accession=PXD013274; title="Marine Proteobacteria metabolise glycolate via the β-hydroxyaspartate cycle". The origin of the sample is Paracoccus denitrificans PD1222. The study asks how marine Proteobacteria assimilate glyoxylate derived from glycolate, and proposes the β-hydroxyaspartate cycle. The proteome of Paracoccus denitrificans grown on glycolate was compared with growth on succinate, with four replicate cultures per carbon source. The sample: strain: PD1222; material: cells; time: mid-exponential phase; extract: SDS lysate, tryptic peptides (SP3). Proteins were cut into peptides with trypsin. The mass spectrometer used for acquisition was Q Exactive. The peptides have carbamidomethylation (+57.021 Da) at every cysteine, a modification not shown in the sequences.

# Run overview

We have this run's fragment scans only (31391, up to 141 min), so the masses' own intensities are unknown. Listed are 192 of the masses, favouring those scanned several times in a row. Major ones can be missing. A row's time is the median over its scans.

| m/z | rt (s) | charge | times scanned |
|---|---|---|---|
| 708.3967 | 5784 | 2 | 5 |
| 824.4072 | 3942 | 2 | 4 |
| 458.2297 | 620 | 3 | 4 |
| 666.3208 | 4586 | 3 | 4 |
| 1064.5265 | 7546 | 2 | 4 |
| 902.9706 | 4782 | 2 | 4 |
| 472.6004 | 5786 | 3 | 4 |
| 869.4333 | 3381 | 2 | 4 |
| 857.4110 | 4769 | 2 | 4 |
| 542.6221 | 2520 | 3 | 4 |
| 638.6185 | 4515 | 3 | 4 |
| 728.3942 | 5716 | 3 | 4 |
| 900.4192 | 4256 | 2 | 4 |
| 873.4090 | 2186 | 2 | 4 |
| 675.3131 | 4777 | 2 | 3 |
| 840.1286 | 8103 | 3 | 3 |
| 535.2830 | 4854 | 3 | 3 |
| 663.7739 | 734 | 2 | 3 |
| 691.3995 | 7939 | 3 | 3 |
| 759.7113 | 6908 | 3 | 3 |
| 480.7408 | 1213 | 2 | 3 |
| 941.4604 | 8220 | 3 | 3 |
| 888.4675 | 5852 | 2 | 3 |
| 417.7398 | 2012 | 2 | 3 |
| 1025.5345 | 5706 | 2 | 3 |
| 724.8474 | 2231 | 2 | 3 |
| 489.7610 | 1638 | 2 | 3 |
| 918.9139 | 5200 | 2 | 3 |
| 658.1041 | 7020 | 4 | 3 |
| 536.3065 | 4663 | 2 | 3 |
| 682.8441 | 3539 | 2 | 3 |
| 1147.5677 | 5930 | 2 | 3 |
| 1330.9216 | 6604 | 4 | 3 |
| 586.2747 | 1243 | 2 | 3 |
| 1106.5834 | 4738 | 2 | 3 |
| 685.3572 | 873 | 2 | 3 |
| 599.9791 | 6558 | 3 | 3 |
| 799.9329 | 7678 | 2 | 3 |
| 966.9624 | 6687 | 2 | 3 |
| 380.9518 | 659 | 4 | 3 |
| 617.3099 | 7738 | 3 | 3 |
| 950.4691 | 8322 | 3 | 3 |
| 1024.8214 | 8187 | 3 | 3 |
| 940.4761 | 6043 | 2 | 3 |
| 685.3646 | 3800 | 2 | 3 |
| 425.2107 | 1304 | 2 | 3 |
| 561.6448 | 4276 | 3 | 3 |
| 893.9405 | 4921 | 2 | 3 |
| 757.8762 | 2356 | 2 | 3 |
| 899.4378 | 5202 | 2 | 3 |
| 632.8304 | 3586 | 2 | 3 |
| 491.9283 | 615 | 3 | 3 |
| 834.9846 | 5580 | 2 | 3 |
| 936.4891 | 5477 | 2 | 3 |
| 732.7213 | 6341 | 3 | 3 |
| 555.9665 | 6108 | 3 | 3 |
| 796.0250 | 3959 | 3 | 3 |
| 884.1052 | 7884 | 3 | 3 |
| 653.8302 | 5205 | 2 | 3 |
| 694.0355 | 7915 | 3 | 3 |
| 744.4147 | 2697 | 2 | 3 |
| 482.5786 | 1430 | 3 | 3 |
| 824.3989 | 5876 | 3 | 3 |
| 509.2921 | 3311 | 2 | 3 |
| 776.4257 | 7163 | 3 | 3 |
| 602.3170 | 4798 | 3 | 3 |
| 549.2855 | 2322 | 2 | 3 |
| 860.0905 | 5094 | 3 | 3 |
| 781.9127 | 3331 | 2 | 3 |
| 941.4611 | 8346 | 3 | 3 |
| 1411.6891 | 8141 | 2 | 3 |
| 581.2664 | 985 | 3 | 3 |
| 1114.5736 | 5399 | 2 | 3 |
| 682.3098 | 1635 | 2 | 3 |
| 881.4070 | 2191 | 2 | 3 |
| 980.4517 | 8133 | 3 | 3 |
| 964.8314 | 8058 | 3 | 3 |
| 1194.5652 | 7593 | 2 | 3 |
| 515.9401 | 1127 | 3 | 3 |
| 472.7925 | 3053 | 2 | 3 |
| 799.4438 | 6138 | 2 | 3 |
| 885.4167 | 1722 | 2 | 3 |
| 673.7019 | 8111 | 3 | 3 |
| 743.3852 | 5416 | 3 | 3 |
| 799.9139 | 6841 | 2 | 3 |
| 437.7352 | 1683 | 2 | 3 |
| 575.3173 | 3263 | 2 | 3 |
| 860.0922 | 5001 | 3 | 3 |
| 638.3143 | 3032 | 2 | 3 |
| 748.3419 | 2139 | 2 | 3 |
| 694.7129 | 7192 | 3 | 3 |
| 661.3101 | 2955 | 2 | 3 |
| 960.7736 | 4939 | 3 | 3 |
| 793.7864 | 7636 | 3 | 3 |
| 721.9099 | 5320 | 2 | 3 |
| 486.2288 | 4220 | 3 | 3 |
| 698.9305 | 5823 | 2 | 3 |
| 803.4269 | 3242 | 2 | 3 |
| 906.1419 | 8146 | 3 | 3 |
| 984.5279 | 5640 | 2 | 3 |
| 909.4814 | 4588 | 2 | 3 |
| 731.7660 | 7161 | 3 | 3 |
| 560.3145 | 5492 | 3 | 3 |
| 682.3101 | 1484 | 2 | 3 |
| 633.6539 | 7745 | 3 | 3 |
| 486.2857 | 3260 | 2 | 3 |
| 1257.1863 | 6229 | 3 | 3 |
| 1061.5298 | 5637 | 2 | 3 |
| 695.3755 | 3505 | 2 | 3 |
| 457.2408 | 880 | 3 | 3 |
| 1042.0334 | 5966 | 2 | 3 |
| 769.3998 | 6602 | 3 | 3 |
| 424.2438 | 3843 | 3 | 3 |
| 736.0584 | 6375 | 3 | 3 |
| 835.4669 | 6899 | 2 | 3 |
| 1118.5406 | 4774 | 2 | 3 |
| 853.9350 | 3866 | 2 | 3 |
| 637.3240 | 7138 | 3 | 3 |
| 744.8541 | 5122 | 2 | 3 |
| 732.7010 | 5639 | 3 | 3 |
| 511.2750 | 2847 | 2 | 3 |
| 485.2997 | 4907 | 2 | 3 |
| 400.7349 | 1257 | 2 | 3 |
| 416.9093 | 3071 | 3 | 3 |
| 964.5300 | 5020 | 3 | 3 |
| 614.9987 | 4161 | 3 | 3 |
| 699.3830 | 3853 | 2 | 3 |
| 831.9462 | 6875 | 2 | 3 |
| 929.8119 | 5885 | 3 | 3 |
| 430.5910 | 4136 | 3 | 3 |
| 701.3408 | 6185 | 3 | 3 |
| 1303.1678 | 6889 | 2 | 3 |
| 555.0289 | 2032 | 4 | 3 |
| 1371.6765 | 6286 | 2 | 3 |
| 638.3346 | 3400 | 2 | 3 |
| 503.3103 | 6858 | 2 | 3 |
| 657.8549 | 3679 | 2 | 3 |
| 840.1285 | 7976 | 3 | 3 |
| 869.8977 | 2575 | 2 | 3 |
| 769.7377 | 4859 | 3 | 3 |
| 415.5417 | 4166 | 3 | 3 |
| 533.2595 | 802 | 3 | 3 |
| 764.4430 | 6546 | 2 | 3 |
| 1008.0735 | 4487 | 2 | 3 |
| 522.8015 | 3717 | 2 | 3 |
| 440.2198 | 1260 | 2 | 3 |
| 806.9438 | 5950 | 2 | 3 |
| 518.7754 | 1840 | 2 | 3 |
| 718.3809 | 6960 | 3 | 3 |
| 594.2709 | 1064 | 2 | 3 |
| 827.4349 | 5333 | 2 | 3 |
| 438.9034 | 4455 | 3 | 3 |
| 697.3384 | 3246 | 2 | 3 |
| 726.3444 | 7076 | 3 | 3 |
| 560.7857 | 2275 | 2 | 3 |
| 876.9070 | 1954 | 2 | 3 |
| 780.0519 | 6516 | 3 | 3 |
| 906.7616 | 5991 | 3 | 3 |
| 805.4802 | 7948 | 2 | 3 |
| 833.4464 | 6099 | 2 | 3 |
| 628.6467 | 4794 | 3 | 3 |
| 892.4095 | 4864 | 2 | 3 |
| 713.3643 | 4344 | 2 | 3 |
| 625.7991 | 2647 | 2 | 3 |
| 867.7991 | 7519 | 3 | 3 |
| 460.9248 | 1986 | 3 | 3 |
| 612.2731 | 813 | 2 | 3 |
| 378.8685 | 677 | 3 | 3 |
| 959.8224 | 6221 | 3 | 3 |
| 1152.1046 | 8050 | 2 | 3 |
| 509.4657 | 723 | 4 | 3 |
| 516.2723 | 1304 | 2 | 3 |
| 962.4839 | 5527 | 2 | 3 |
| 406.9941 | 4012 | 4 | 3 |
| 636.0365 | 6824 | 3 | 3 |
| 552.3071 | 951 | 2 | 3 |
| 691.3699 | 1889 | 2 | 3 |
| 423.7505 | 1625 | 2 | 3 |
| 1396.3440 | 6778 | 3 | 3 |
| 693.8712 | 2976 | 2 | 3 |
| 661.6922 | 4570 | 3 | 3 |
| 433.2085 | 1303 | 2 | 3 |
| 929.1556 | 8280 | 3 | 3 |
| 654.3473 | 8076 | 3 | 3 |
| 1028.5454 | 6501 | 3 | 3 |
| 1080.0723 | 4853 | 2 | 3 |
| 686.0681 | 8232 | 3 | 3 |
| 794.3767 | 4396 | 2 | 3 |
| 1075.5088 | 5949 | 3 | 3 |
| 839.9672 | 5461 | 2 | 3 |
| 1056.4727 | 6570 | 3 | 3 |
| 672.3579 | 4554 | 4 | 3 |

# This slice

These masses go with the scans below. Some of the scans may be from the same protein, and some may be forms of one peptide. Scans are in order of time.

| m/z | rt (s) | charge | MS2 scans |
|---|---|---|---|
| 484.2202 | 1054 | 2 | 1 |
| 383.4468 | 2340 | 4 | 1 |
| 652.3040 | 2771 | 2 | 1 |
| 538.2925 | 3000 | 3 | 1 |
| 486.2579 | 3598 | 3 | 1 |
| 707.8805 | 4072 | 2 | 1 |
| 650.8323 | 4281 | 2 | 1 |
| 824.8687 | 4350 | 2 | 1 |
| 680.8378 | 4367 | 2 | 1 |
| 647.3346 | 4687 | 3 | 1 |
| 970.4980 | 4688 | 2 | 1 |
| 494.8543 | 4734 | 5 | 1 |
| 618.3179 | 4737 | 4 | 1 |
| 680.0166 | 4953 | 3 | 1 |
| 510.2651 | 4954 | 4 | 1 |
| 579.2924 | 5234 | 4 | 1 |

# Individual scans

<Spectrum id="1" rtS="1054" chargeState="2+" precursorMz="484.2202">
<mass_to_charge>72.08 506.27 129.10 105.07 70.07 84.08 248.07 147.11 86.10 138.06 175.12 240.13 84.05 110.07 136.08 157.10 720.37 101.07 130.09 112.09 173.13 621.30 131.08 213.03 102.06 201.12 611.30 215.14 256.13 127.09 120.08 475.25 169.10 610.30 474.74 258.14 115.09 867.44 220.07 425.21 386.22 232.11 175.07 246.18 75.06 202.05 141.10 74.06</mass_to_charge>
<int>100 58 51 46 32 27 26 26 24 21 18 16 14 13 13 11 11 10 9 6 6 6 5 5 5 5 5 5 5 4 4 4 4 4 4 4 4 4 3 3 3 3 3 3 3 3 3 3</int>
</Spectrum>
Matched peaks: imm. P at 70.07; imm. V at 72.08; imm. R-NH3 at 112.09; imm. Y at 136.08; internal-PA-CO at 141.10; internal-PA at 169.10; y1 at 175.12; a2 at 220.07; b2 at 248.07; y4 at 506.27; y5 at 621.30; y6 at 720.37
Sequence: SCVDPAYR
Match probability: 0.99
Source protein: L-ornithine N(alpha)-acyltransferase (Pden_4506, A1BAM6)

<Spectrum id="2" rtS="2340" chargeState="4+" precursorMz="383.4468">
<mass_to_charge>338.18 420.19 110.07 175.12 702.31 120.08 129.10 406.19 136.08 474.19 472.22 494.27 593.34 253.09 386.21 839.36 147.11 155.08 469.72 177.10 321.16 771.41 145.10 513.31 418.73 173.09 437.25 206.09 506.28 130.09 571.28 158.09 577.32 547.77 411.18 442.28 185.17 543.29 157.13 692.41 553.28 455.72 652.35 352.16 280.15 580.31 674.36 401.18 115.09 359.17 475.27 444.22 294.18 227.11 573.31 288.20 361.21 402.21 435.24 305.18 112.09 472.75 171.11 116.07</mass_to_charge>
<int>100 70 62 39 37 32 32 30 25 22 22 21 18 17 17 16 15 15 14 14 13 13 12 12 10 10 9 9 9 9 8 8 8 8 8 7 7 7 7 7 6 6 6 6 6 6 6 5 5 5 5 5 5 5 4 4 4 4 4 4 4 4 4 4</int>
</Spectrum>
Matched peaks: imm. H at 110.07; imm. R-NH3 at 112.09; imm. Y at 136.08; y1-NH3 at 158.09; y1 at 175.12; b2-NH3 at 227.11; internal-DH at 253.09; y2-NH3 at 321.16; y2 at 338.18; internal-DHV at 352.16; b3 at 359.17; b7-H2O 2+ at 411.18; b7 2+ at 420.19; y3 at 437.25; b8 2+ at 469.72; y8 2+ at 472.75; b4 at 474.19; y4 at 494.27; b10 2+ at 547.77; y5 at 593.34; y6 at 692.41; b6 at 702.31; b7 at 839.36
Sequence: SRDDLDHVVGVYR
Match probability: 0.99
Source protein: L-ornithine N(alpha)-acyltransferase (Pden_4506, A1BAM6)

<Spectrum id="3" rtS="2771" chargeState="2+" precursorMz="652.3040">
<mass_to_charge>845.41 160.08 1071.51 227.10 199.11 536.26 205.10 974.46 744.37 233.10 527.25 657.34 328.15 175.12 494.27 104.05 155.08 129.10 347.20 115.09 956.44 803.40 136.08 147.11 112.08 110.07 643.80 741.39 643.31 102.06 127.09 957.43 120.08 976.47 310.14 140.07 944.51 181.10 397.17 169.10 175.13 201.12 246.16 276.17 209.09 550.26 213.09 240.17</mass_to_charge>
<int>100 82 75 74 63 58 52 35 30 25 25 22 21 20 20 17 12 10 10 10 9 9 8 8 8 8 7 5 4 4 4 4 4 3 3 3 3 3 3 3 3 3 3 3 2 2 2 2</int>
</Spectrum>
Matched peaks: imm. E at 102.06; imm. M at 104.05; imm. F at 120.08; imm. Y at 136.08; y1 at 175.12; internal-TP-H2O at 181.10; internal-TP at 199.11; a2 at 205.10; internal-PE-H2O at 209.09; internal-PE at 227.10; b2 at 233.10; y2 at 276.17; internal-TPE-H2O at 310.14; internal-TPE at 328.15; y3 at 347.20; y4 at 494.27; y9-H2O 2+ at 527.25; y9 2+ at 536.26; y5 at 657.34; y6 at 744.37; y7 at 845.41; y8-NH3 at 957.43; y8 at 974.46; y9 at 1071.51
Sequence: MTPETSYFATR
Match probability: 0.99
Source protein: L-ornithine N(alpha)-acyltransferase (Pden_4506, A1BAM6)

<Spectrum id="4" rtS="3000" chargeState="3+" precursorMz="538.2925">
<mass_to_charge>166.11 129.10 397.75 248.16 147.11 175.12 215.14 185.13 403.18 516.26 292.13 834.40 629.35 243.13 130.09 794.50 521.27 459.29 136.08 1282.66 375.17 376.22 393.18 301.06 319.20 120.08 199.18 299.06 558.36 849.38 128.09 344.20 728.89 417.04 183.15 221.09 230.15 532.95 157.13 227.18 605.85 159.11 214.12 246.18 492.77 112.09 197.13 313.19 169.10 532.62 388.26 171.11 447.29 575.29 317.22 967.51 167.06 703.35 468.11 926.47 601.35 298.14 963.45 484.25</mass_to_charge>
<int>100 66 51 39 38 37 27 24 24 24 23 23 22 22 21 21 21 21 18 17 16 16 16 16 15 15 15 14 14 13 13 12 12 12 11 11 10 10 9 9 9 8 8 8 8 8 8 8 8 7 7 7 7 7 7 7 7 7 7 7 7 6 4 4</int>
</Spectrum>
Matched peaks: imm. R-NH3 at 112.09; y2 2+ at 166.11; y1 at 175.12; internal-PAE at 298.14; y5 2+ at 344.20; b3 at 403.18; y8-NH3 2+ at 484.25; y8 2+ at 492.77; b4 at 516.26; precursor-NH3 3+ at 532.62; precursor-NH3 3+ isotope at 532.95; a5 at 601.35; y10 2+ at 605.85; b5 at 629.35; y12 2+ at 728.89; b8 at 926.47; b11 at 1282.66
Sequence: RMDLIPAEQLDRR
Match probability: 0.99
Source protein: L-ornithine N(alpha)-acyltransferase (Pden_4506, A1BAM6)

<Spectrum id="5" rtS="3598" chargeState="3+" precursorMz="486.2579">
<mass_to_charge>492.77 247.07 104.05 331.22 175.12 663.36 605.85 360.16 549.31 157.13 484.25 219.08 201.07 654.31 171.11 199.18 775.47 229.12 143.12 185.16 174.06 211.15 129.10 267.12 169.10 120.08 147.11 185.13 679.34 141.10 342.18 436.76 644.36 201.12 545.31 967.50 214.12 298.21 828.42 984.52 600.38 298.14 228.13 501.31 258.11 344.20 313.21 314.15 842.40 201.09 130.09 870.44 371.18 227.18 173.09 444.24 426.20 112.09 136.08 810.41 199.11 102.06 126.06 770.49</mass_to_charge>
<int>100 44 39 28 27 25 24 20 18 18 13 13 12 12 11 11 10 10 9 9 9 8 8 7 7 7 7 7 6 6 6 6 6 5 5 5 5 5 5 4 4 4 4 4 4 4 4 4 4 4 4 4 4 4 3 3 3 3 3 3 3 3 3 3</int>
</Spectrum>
Compared with scan 4, this peptide measures about 156.10 Da lighter. Shared peaks include that scan's y1, y5 2+, y8 2+ and y10 2+. Moved by the same mass: scan 4's b3 to 247.07 (b2 here), b4 to 360.16 (b3 here).
Matched peaks: imm. E at 102.06; imm. M at 104.05; imm. R-NH3 at 112.09; internal-PA-CO at 141.10; internal-PA at 169.10; internal-AE-CO at 173.09; y1 at 175.12; internal-LI-CO at 199.18; internal-AE at 201.09; internal-DL-CO at 201.12; internal-IP at 211.15; a2 at 219.08; internal-LI at 227.18; internal-DL at 229.12; b2 at 247.07; internal-EQ at 258.11; internal-PAE at 298.14; y2-H2O at 313.21; y2 at 331.22; y5 2+ at 344.20; b3 at 360.16; internal-PAEQ at 426.20; y7 2+ at 444.24; y8-NH3 2+ at 484.25; y8 2+ at 492.77; y9 2+ at 549.31; y10 2+ at 605.85; internal-PAEQLD at 654.31; y11 2+ at 663.36; y7-NH3 at 870.44; y8-NH3 at 967.50; y8 at 984.52
Sequence: MDLIPAEQLDRR
Match probability: 0.99
Source protein: L-ornithine N(alpha)-acyltransferase (Pden_4506, A1BAM6)

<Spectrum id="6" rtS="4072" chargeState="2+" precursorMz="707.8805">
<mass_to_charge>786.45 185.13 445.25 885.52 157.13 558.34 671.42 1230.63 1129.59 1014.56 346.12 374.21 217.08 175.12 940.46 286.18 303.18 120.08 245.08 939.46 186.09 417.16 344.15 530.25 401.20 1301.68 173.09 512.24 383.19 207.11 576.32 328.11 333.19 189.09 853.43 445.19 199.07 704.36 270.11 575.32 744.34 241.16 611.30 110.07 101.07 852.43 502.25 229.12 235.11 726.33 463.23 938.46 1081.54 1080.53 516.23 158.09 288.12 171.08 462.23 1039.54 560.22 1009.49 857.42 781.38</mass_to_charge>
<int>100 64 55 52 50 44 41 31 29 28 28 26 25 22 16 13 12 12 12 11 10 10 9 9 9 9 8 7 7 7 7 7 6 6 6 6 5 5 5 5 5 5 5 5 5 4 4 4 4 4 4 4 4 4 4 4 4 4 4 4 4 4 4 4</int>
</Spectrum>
Matched peaks: imm. Q at 101.07; a2 at 157.13; y1-NH3 at 158.09; internal-AT at 173.09; y1 at 175.12; b2 at 185.13; internal-TD-CO at 189.09; internal-TD-H2O at 199.07; internal-TD at 217.08; internal-EV at 229.12; internal-DE at 245.08; internal-ATD-H2O at 270.11; b3 at 286.18; internal-ATD at 288.12; y2 at 303.18; internal-TDE-H2O at 328.11; internal-DEV at 344.15; internal-TDE at 346.12; y3 at 374.21; b4-H2O at 383.19; b4 at 401.20; internal-TDEV at 445.19; y4 at 445.25; a5 at 502.25; b5-H2O at 512.24; b5 at 530.25; y5 at 558.34; b6-H2O at 611.30; y6 at 671.42; b7-H2O at 726.33; b7 at 744.34; y7 at 786.45; b8 at 857.42; y8 at 885.52; y9 at 1014.56; y10 at 1129.59; y11 at 1230.63; y12 at 1301.68
Sequence: LATDEVDLLAAQR
Match probability: 0.99
Source protein: L-ornithine N(alpha)-acyltransferase (Pden_4506, A1BAM6)

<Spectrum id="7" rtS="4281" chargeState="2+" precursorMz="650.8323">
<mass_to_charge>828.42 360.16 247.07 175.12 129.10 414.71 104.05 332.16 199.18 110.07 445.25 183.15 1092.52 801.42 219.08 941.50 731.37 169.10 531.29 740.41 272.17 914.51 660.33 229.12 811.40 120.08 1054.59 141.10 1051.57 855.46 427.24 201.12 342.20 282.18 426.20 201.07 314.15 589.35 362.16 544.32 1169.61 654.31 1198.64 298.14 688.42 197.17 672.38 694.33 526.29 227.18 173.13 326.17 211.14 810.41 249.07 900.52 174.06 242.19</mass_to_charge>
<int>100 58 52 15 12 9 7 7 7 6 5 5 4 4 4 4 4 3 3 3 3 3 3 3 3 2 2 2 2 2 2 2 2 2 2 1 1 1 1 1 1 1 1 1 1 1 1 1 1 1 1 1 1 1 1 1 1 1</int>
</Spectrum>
Compared with scan 5, the neutral mass is about 156.10 Da lighter. Shared peaks include scan 5's b2, b3 and y1. Shifted by that mass, divided by the ion's charge: scan 5's y8 to 828.42 (y7 here), y8 2+ to 414.71 (y7 2+ here).
Matched peaks: imm. M at 104.05; internal-PA-CO at 141.10; internal-PA at 169.10; y1 at 175.12; internal-IP-CO at 183.15; internal-LI-CO at 199.18; internal-DL-CO at 201.12; internal-IP at 211.14; a2 at 219.08; internal-LI at 227.18; internal-DL at 229.12; b2 at 247.07; internal-IPA at 282.18; internal-PAE at 298.14; a3 at 332.16; internal-DLI at 342.20; b3 at 360.16; y7 2+ at 414.71; internal-PAEQ at 426.20; y4 at 531.29; internal-PAEQLD at 654.31; y5 at 660.33; y6 at 731.37; y7-H2O at 810.41; y7-NH3 at 811.40; y7 at 828.42; y8 at 941.50; y9 at 1054.59; y10 at 1169.61
Sequence: MDLIPAEQLDR
Match probability: 0.99
Source protein: L-ornithine N(alpha)-acyltransferase (Pden_4506, A1BAM6)

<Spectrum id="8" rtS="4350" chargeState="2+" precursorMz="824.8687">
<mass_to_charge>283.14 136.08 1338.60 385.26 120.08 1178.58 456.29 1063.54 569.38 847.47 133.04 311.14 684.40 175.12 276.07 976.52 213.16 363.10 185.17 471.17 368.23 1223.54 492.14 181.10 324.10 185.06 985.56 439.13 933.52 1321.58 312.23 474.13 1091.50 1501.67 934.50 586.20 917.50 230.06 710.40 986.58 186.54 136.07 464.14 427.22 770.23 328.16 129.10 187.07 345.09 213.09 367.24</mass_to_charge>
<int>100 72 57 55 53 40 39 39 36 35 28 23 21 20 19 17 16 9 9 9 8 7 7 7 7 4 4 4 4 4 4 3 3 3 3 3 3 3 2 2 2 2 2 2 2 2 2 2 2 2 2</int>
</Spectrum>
Matched peaks: imm. F at 120.08; imm. C(cam) at 133.04; imm. Y at 136.08; y1 at 175.12; internal-CD at 276.07; a2 at 283.14; b2 at 311.14; internal-YC at 324.10; internal-CDS-H2O at 345.09; internal-CDS at 363.10; y3-H2O at 367.24; y3-NH3 at 368.23; y3 at 385.26; internal-YCD at 439.13; y4 at 456.29; b3 at 471.17; internal-CDSE at 492.14; y5 at 569.38; b4 at 586.20; y6 at 684.40; y7 at 847.47; y8 at 976.52; y9 at 1063.54; y10 at 1178.58; y11-NH3 at 1321.58; y11 at 1338.60; y12 at 1501.67
Sequence: FYCDSEYDLAPLR
Match probability: 0.99
Source protein: L-ornithine N(alpha)-acyltransferase (Pden_4506, A1BAM6)

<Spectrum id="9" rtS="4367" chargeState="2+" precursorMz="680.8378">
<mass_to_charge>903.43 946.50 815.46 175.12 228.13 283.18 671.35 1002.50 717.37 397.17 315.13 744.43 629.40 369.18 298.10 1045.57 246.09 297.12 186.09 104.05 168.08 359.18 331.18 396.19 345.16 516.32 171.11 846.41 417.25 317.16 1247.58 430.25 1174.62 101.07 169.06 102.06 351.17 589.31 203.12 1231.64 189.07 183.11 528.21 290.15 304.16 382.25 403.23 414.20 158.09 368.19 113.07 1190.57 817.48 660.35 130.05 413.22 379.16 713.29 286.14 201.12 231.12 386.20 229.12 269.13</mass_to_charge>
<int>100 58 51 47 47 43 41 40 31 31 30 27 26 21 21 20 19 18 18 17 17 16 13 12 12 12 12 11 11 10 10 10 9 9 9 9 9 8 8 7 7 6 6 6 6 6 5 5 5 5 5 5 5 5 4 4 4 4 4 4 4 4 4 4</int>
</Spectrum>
Matched peaks: imm. E at 102.06; imm. M at 104.05; y1-NH3 at 158.09; b2 at 171.11; y1 at 175.12; b3 at 228.13; internal-GGM at 246.09; internal-VGE at 286.14; y2 at 290.15; a4 at 331.18; internal-GGMV at 345.16; b4 at 359.18; y3-NH3 at 386.20; y3 at 403.23; y4 at 589.31; y5 at 660.35; y6 at 717.37; y7 at 846.41; y8 at 903.43; y9 at 1002.50; y11 at 1190.57; y12 at 1247.58
Sequence: LGGMVGEGAWLDR
Match probability: 0.99
Source protein: L-ornithine N(alpha)-acyltransferase (Pden_4506, A1BAM6)
Probable co-eluting peptide: QGEVMADIVLER (2+, m/z 680.35): b2 at 186.09; y2 at 304.16; b3 at 315.13; b4 at 414.20; y3 at 417.25; y4 at 516.32; y5 at 629.40; y6 at 744.43; y7 at 815.46; y8 at 946.50; y9 at 1045.57; y10 at 1174.62; y11 at 1231.64

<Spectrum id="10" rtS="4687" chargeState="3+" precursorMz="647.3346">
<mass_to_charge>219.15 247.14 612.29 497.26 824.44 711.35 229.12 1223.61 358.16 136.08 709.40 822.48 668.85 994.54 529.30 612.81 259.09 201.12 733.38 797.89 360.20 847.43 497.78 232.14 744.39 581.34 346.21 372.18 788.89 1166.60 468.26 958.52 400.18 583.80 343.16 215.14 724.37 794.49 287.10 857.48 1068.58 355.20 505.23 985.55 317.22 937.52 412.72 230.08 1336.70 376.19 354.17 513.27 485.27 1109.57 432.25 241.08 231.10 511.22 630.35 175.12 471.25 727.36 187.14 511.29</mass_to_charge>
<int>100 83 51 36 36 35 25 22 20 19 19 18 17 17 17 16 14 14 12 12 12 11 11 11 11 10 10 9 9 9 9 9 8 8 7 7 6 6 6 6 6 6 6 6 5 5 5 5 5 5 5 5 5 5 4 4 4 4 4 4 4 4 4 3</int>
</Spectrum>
Matched peaks: y1 at 175.12; internal-VE-CO at 201.12; a2 at 219.15; internal-VE at 229.12; internal-GGD at 230.08; internal-EE-CO at 231.10; y2 at 232.14; internal-EE-H2O at 241.08; b2 at 247.14; internal-EE at 259.09; internal-GGDG at 287.10; internal-LGGD at 343.16; b3 at 346.21; internal-VEE at 358.16; y3 at 360.20; internal-FVE at 376.19; y7 2+ at 412.72; internal-VEEL at 471.25; y4 at 497.26; y9 2+ at 497.78; internal-FVEE at 505.23; y11 2+ at 583.80; y13 2+ at 668.85; y6 at 711.35; y14-H2O 2+ at 724.37; y14 2+ at 733.38; y15-H2O 2+ at 788.89; y15 2+ at 797.89; y7 at 824.44; y16 2+ at 847.43; y8 at 937.52; y9 at 994.54; y10 at 1109.57; y11 at 1166.60; y12 at 1223.61; y13 at 1336.70
Sequence: VFVEELGGDGLLVDHQGR
Match probability: 0.99
Source protein: L-ornithine N(alpha)-acyltransferase (Pden_4506, A1BAM6)

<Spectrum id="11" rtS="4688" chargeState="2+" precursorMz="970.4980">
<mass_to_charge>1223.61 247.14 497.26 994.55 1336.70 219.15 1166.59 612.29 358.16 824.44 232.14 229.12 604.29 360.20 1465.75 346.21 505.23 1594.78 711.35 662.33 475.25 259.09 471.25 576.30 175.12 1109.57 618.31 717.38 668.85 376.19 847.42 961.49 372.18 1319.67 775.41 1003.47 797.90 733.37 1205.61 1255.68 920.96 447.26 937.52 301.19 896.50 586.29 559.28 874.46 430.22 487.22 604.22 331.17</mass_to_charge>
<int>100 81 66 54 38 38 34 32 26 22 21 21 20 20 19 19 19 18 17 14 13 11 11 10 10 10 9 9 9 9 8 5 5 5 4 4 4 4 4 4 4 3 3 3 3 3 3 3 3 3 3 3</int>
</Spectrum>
The same neutral mass as scan 10, in a different charge state and at about the same time. The peaks in common include scan 10's y10, y11, y12, y13, y13 2+, y14 2+, y15 2+ and y16 2+.
Matched peaks: y1 at 175.12; a2 at 219.15; internal-VE at 229.12; y2 at 232.14; b2 at 247.14; internal-EE at 259.09; b3 at 346.21; internal-VEE at 358.16; y3 at 360.20; internal-EEL at 372.18; internal-FVE at 376.19; b4 at 475.25; y4 at 497.26; internal-FVEE at 505.23; a5 at 576.30; b5-H2O at 586.29; b5 at 604.29; y5 at 612.29; y13 2+ at 668.85; y6 at 711.35; b6 at 717.38; y14 2+ at 733.37; y15 2+ at 797.90; y7 at 824.44; y16 2+ at 847.42; y17 2+ at 920.96; y8 at 937.52; precursor-H2O 2+ at 961.49; y9 at 994.55; b10 at 1003.47; y10 at 1109.57; y11 at 1166.59; y12-H2O at 1205.61; y12 at 1223.61; y13-NH3 at 1319.67; y13 at 1336.70; y14 at 1465.75; y15 at 1594.78
Sequence: VFVEELGGDGLLVDHQGR
Match probability: 0.99
Source protein: L-ornithine N(alpha)-acyltransferase (Pden_4506, A1BAM6)

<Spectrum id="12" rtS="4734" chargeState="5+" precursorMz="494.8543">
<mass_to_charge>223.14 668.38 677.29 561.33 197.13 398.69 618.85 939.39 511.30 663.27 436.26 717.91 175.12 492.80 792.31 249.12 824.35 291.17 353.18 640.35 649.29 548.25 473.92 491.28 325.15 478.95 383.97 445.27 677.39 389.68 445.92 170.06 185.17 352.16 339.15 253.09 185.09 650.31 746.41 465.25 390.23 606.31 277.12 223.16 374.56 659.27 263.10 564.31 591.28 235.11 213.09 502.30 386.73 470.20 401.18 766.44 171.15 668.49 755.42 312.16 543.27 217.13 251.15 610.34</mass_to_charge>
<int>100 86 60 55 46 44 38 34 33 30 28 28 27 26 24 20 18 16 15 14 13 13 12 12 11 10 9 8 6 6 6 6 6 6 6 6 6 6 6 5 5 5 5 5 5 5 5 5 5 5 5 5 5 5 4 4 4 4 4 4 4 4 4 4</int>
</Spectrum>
Matched peaks: y1 at 175.12; internal-DP-CO at 185.09; internal-PV at 197.13; internal-DP at 213.09; y3 2+ at 223.14; internal-HL-CO at 223.16; internal-FD-CO at 235.11; a2 at 249.12; internal-HL at 251.15; internal-DH at 253.09; internal-FD at 263.10; b2 at 277.12; internal-DPV at 312.16; b5 2+ at 339.15; internal-VDH at 352.16; y9 3+ at 374.56; y6 2+ at 386.73; internal-ERD at 401.18; y7 2+ at 436.26; y3 at 445.27; y11 3+ at 445.92; internal-VDHL at 465.25; b7 2+ at 470.20; y12 3+ at 478.95; y8 2+ at 492.80; y13 3+ at 511.30; y4-NH3 at 543.27; b4 at 548.25; y9 2+ at 561.33; y10-NH3 2+ at 610.34; y10 2+ at 618.85; a5 at 649.29; b5-H2O at 659.27; y11 2+ at 668.38; b5 at 677.29; y12 2+ at 717.91; y6-NH3 at 755.42; y13 2+ at 766.44; b6 at 824.35; b7 at 939.39
Sequence: FERDEFDPVVDHLVLVDNRR
Match probability: 0.99
Source protein: L-ornithine N(alpha)-acyltransferase (Pden_4506, A1BAM6)

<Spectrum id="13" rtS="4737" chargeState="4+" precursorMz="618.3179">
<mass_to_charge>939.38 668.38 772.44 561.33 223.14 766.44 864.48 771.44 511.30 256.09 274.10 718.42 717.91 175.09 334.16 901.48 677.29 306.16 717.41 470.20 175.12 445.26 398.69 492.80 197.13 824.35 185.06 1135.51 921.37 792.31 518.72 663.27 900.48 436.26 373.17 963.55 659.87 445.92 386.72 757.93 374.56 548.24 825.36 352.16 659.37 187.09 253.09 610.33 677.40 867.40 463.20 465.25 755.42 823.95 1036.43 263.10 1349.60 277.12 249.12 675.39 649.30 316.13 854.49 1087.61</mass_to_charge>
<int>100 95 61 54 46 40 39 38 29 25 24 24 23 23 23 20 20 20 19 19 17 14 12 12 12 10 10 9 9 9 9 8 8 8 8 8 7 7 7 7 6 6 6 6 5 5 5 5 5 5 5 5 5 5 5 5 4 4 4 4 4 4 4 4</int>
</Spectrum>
Same neutral mass as scan 12, at another charge and at about the same time. The peaks in common include that scan's y8 2+, y9 2+, y9 3+, y11 2+, y11 3+, y12 2+, y13 2+ and y13 3+.
Matched peaks: y1 at 175.12; internal-PV at 197.13; y3 2+ at 223.14; a2 at 249.12; internal-DH at 253.09; internal-FD at 263.10; b2 at 277.12; internal-VDH at 352.16; y9 3+ at 374.56; y6 2+ at 386.72; y7 2+ at 436.26; y3 at 445.26; y11 3+ at 445.92; internal-VDHL at 465.25; b7 2+ at 470.20; y8 2+ at 492.80; y13 3+ at 511.30; b8 2+ at 518.72; b4 at 548.24; y9 2+ at 561.33; y10-NH3 2+ at 610.33; a5 at 649.30; y11-NH3 2+ at 659.87; y11 2+ at 668.38; b5 at 677.29; y12 2+ at 717.91; y12 2+ isotope at 718.42; y6-NH3 at 755.42; y13-NH3 2+ at 757.93; y13 2+ at 766.44; y6 at 772.44; y14 2+ at 823.95; y7-NH3 at 854.49; b7-H2O at 921.37; b7 at 939.38; b9 at 1135.51; b11 at 1349.60
Sequence: FERDEFDPVVDHLVLVDNRR
Match probability: 0.99
Source protein: L-ornithine N(alpha)-acyltransferase (Pden_4506, A1BAM6)

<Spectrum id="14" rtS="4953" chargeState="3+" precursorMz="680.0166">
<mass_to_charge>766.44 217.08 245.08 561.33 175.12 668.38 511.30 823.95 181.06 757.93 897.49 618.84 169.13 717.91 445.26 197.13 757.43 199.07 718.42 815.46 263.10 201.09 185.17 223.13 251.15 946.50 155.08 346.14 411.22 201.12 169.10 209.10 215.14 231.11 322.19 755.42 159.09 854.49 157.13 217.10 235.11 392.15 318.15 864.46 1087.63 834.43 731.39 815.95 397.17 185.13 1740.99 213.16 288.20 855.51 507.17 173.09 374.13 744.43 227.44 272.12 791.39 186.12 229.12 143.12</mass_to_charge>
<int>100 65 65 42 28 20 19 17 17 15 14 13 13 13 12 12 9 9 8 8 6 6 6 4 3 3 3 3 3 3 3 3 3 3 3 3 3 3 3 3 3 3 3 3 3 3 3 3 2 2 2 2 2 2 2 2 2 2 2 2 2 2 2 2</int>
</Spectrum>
Against scan 12, this peptide measures about 432.21 Da lighter. The peaks in common include scan 12's y1, y3, y3 2+, y9 2+, y10 2+, y11 2+, y12 2+ and y13 2+. Shifted by that mass: scan 12's b5 to 245.08 (b2 here), b6 to 392.15 (b3 here), b7 to 507.17 (b4 here).
Matched peaks: internal-PV-CO at 169.13; y1 at 175.12; internal-LV-CO at 185.17; internal-PV at 197.13; internal-LV at 213.16; a2 at 217.08; y3 2+ at 223.13; internal-FD-CO at 235.11; b2 at 245.08; internal-HL at 251.15; internal-FD at 263.10; b3-H2O at 374.13; b3 at 392.15; internal-DPVV at 411.22; y3 at 445.26; b4 at 507.17; y9 2+ at 561.33; y10 2+ at 618.84; y11 2+ at 668.38; y12 2+ at 717.91; y6-NH3 at 755.42; y13-H2O 2+ at 757.43; y13-NH3 2+ at 757.93; y13 2+ at 766.44; y14 2+ at 823.95; y7-NH3 at 854.49; y15 2+ at 897.49
Sequence: DEFDPVVDHLVLVDNRR
Match probability: 0.99
Source protein: L-ornithine N(alpha)-acyltransferase (Pden_4506, A1BAM6)

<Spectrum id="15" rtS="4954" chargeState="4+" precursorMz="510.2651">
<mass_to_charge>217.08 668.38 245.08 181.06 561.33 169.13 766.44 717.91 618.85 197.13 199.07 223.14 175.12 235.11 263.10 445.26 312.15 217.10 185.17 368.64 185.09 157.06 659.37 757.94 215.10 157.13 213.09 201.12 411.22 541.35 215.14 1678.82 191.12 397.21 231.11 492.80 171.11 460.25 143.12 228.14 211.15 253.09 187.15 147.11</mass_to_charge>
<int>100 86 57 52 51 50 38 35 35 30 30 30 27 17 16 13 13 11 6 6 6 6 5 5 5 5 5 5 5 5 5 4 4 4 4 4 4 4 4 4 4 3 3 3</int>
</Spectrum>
Same neutral mass as scan 14, in a different charge state and at about the same time. Shared peaks include scan 14's y1, y3, y3 2+, y9 2+, y10 2+, y11 2+, y12 2+ and y13 2+.
Matched peaks: internal-PV-CO at 169.13; y1 at 175.12; internal-DP-CO at 185.09; internal-PV at 197.13; internal-DP at 213.09; internal-VD at 215.10; a2 at 217.08; y3 2+ at 223.14; internal-FD-CO at 235.11; b2 at 245.08; internal-DH at 253.09; internal-FD at 263.10; internal-DPV at 312.15; internal-DPVV at 411.22; y3 at 445.26; y8 2+ at 492.80; y9 2+ at 561.33; y10 2+ at 618.85; y5 at 659.37; y11 2+ at 668.38; y12 2+ at 717.91; y13 2+ at 766.44
Sequence: DEFDPVVDHLVLVDNRR
Match probability: 0.99
Source protein: L-ornithine N(alpha)-acyltransferase (Pden_4506, A1BAM6)

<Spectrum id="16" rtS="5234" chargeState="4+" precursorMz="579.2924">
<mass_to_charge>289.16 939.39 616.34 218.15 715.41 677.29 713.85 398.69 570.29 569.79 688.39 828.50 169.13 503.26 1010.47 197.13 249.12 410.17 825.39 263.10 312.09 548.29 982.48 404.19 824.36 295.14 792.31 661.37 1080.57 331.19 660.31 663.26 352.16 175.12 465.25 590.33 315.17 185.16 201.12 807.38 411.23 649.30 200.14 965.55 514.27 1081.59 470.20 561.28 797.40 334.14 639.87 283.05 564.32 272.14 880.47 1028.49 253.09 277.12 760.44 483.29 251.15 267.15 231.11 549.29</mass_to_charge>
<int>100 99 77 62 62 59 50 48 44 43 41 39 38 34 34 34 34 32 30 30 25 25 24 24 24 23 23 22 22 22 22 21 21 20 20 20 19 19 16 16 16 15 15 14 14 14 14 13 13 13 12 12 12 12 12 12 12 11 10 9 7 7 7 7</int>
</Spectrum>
Relative to scan 12, this peptide measures about 156.09 Da lighter. Shared peaks include scan 12's b2, b5, b6, b7, b7 2+ and y1. Shifted by that mass, divided by the ion's charge: that scan's y3 to 289.16 (y2 here), y9 2+ to 483.29 (y8 2+ here), y11 2+ to 590.33 (y10 2+ here), y12 2+ to 639.87 (y11 2+ here), y13 2+ to 688.39 (y12 2+ here).
Matched peaks: internal-PV-CO at 169.13; y1 at 175.12; internal-PV at 197.13; a2 at 249.12; internal-HL at 251.15; internal-DH at 253.09; internal-FD at 263.10; y2-NH3 at 272.14; b2 at 277.12; y2 at 289.16; internal-VDH at 352.16; y3 at 404.19; internal-DPVV at 411.23; internal-VDHL at 465.25; b7 2+ at 470.20; y8 2+ at 483.29; y4 at 503.26; y10 2+ at 590.33; y5 at 616.34; y11 2+ at 639.87; a5 at 649.30; b5 at 677.29; y12 2+ at 688.39; y6 at 715.41; b6 at 824.36; y7 at 828.50; b7 at 939.39; y8 at 965.55; y9 at 1080.57
Sequence: FERDEFDPVVDHLVLVDNR
Match probability: 0.99
Source protein: L-ornithine N(alpha)-acyltransferase (Pden_4506, A1BAM6)

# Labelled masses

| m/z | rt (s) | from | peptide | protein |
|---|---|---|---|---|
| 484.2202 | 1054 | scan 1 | SCVDPAYR | L-ornithine N(alpha)-acyltransferase (A1BAM6) |
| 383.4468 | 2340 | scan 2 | SRDDLDHVVGVYR | L-ornithine N(alpha)-acyltransferase (A1BAM6) |
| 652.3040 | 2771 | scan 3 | MTPETSYFATR | L-ornithine N(alpha)-acyltransferase (A1BAM6) |
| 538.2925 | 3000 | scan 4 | RMDLIPAEQLDRR | L-ornithine N(alpha)-acyltransferase (A1BAM6) |
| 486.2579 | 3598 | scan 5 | MDLIPAEQLDRR | L-ornithine N(alpha)-acyltransferase (A1BAM6) |
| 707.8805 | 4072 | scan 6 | LATDEVDLLAAQR | L-ornithine N(alpha)-acyltransferase (A1BAM6) |
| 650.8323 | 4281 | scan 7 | MDLIPAEQLDR | L-ornithine N(alpha)-acyltransferase (A1BAM6) |
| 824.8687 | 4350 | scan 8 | FYCDSEYDLAPLR | L-ornithine N(alpha)-acyltransferase (A1BAM6) |
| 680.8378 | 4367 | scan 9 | LGGMVGEGAWLDR | L-ornithine N(alpha)-acyltransferase (A1BAM6) |
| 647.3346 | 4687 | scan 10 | VFVEELGGDGLLVDHQGR | L-ornithine N(alpha)-acyltransferase (A1BAM6) |
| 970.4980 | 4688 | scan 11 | VFVEELGGDGLLVDHQGR | L-ornithine N(alpha)-acyltransferase (A1BAM6) |
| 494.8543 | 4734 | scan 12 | FERDEFDPVVDHLVLVDNRR | L-ornithine N(alpha)-acyltransferase (A1BAM6) |
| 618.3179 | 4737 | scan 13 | FERDEFDPVVDHLVLVDNRR | L-ornithine N(alpha)-acyltransferase (A1BAM6) |
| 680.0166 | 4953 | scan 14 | DEFDPVVDHLVLVDNRR | L-ornithine N(alpha)-acyltransferase (A1BAM6) |
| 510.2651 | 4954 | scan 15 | DEFDPVVDHLVLVDNRR | L-ornithine N(alpha)-acyltransferase (A1BAM6) |
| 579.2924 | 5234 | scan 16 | FERDEFDPVVDHLVLVDNR | L-ornithine N(alpha)-acyltransferase (A1BAM6) |

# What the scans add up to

- Scans 1, 2, 3, 4, 5, 6, 7, 8, 9, 10, 11, 12, 13, 14, 15 and 16: 13 peptides of L-ornithine N(alpha)-acyltransferase (Pden_4506, A1BAM6). These scans cover residues 1-24, 29-79, 92-104, 116-123, 189-201 and 217-229 of its 259 residues.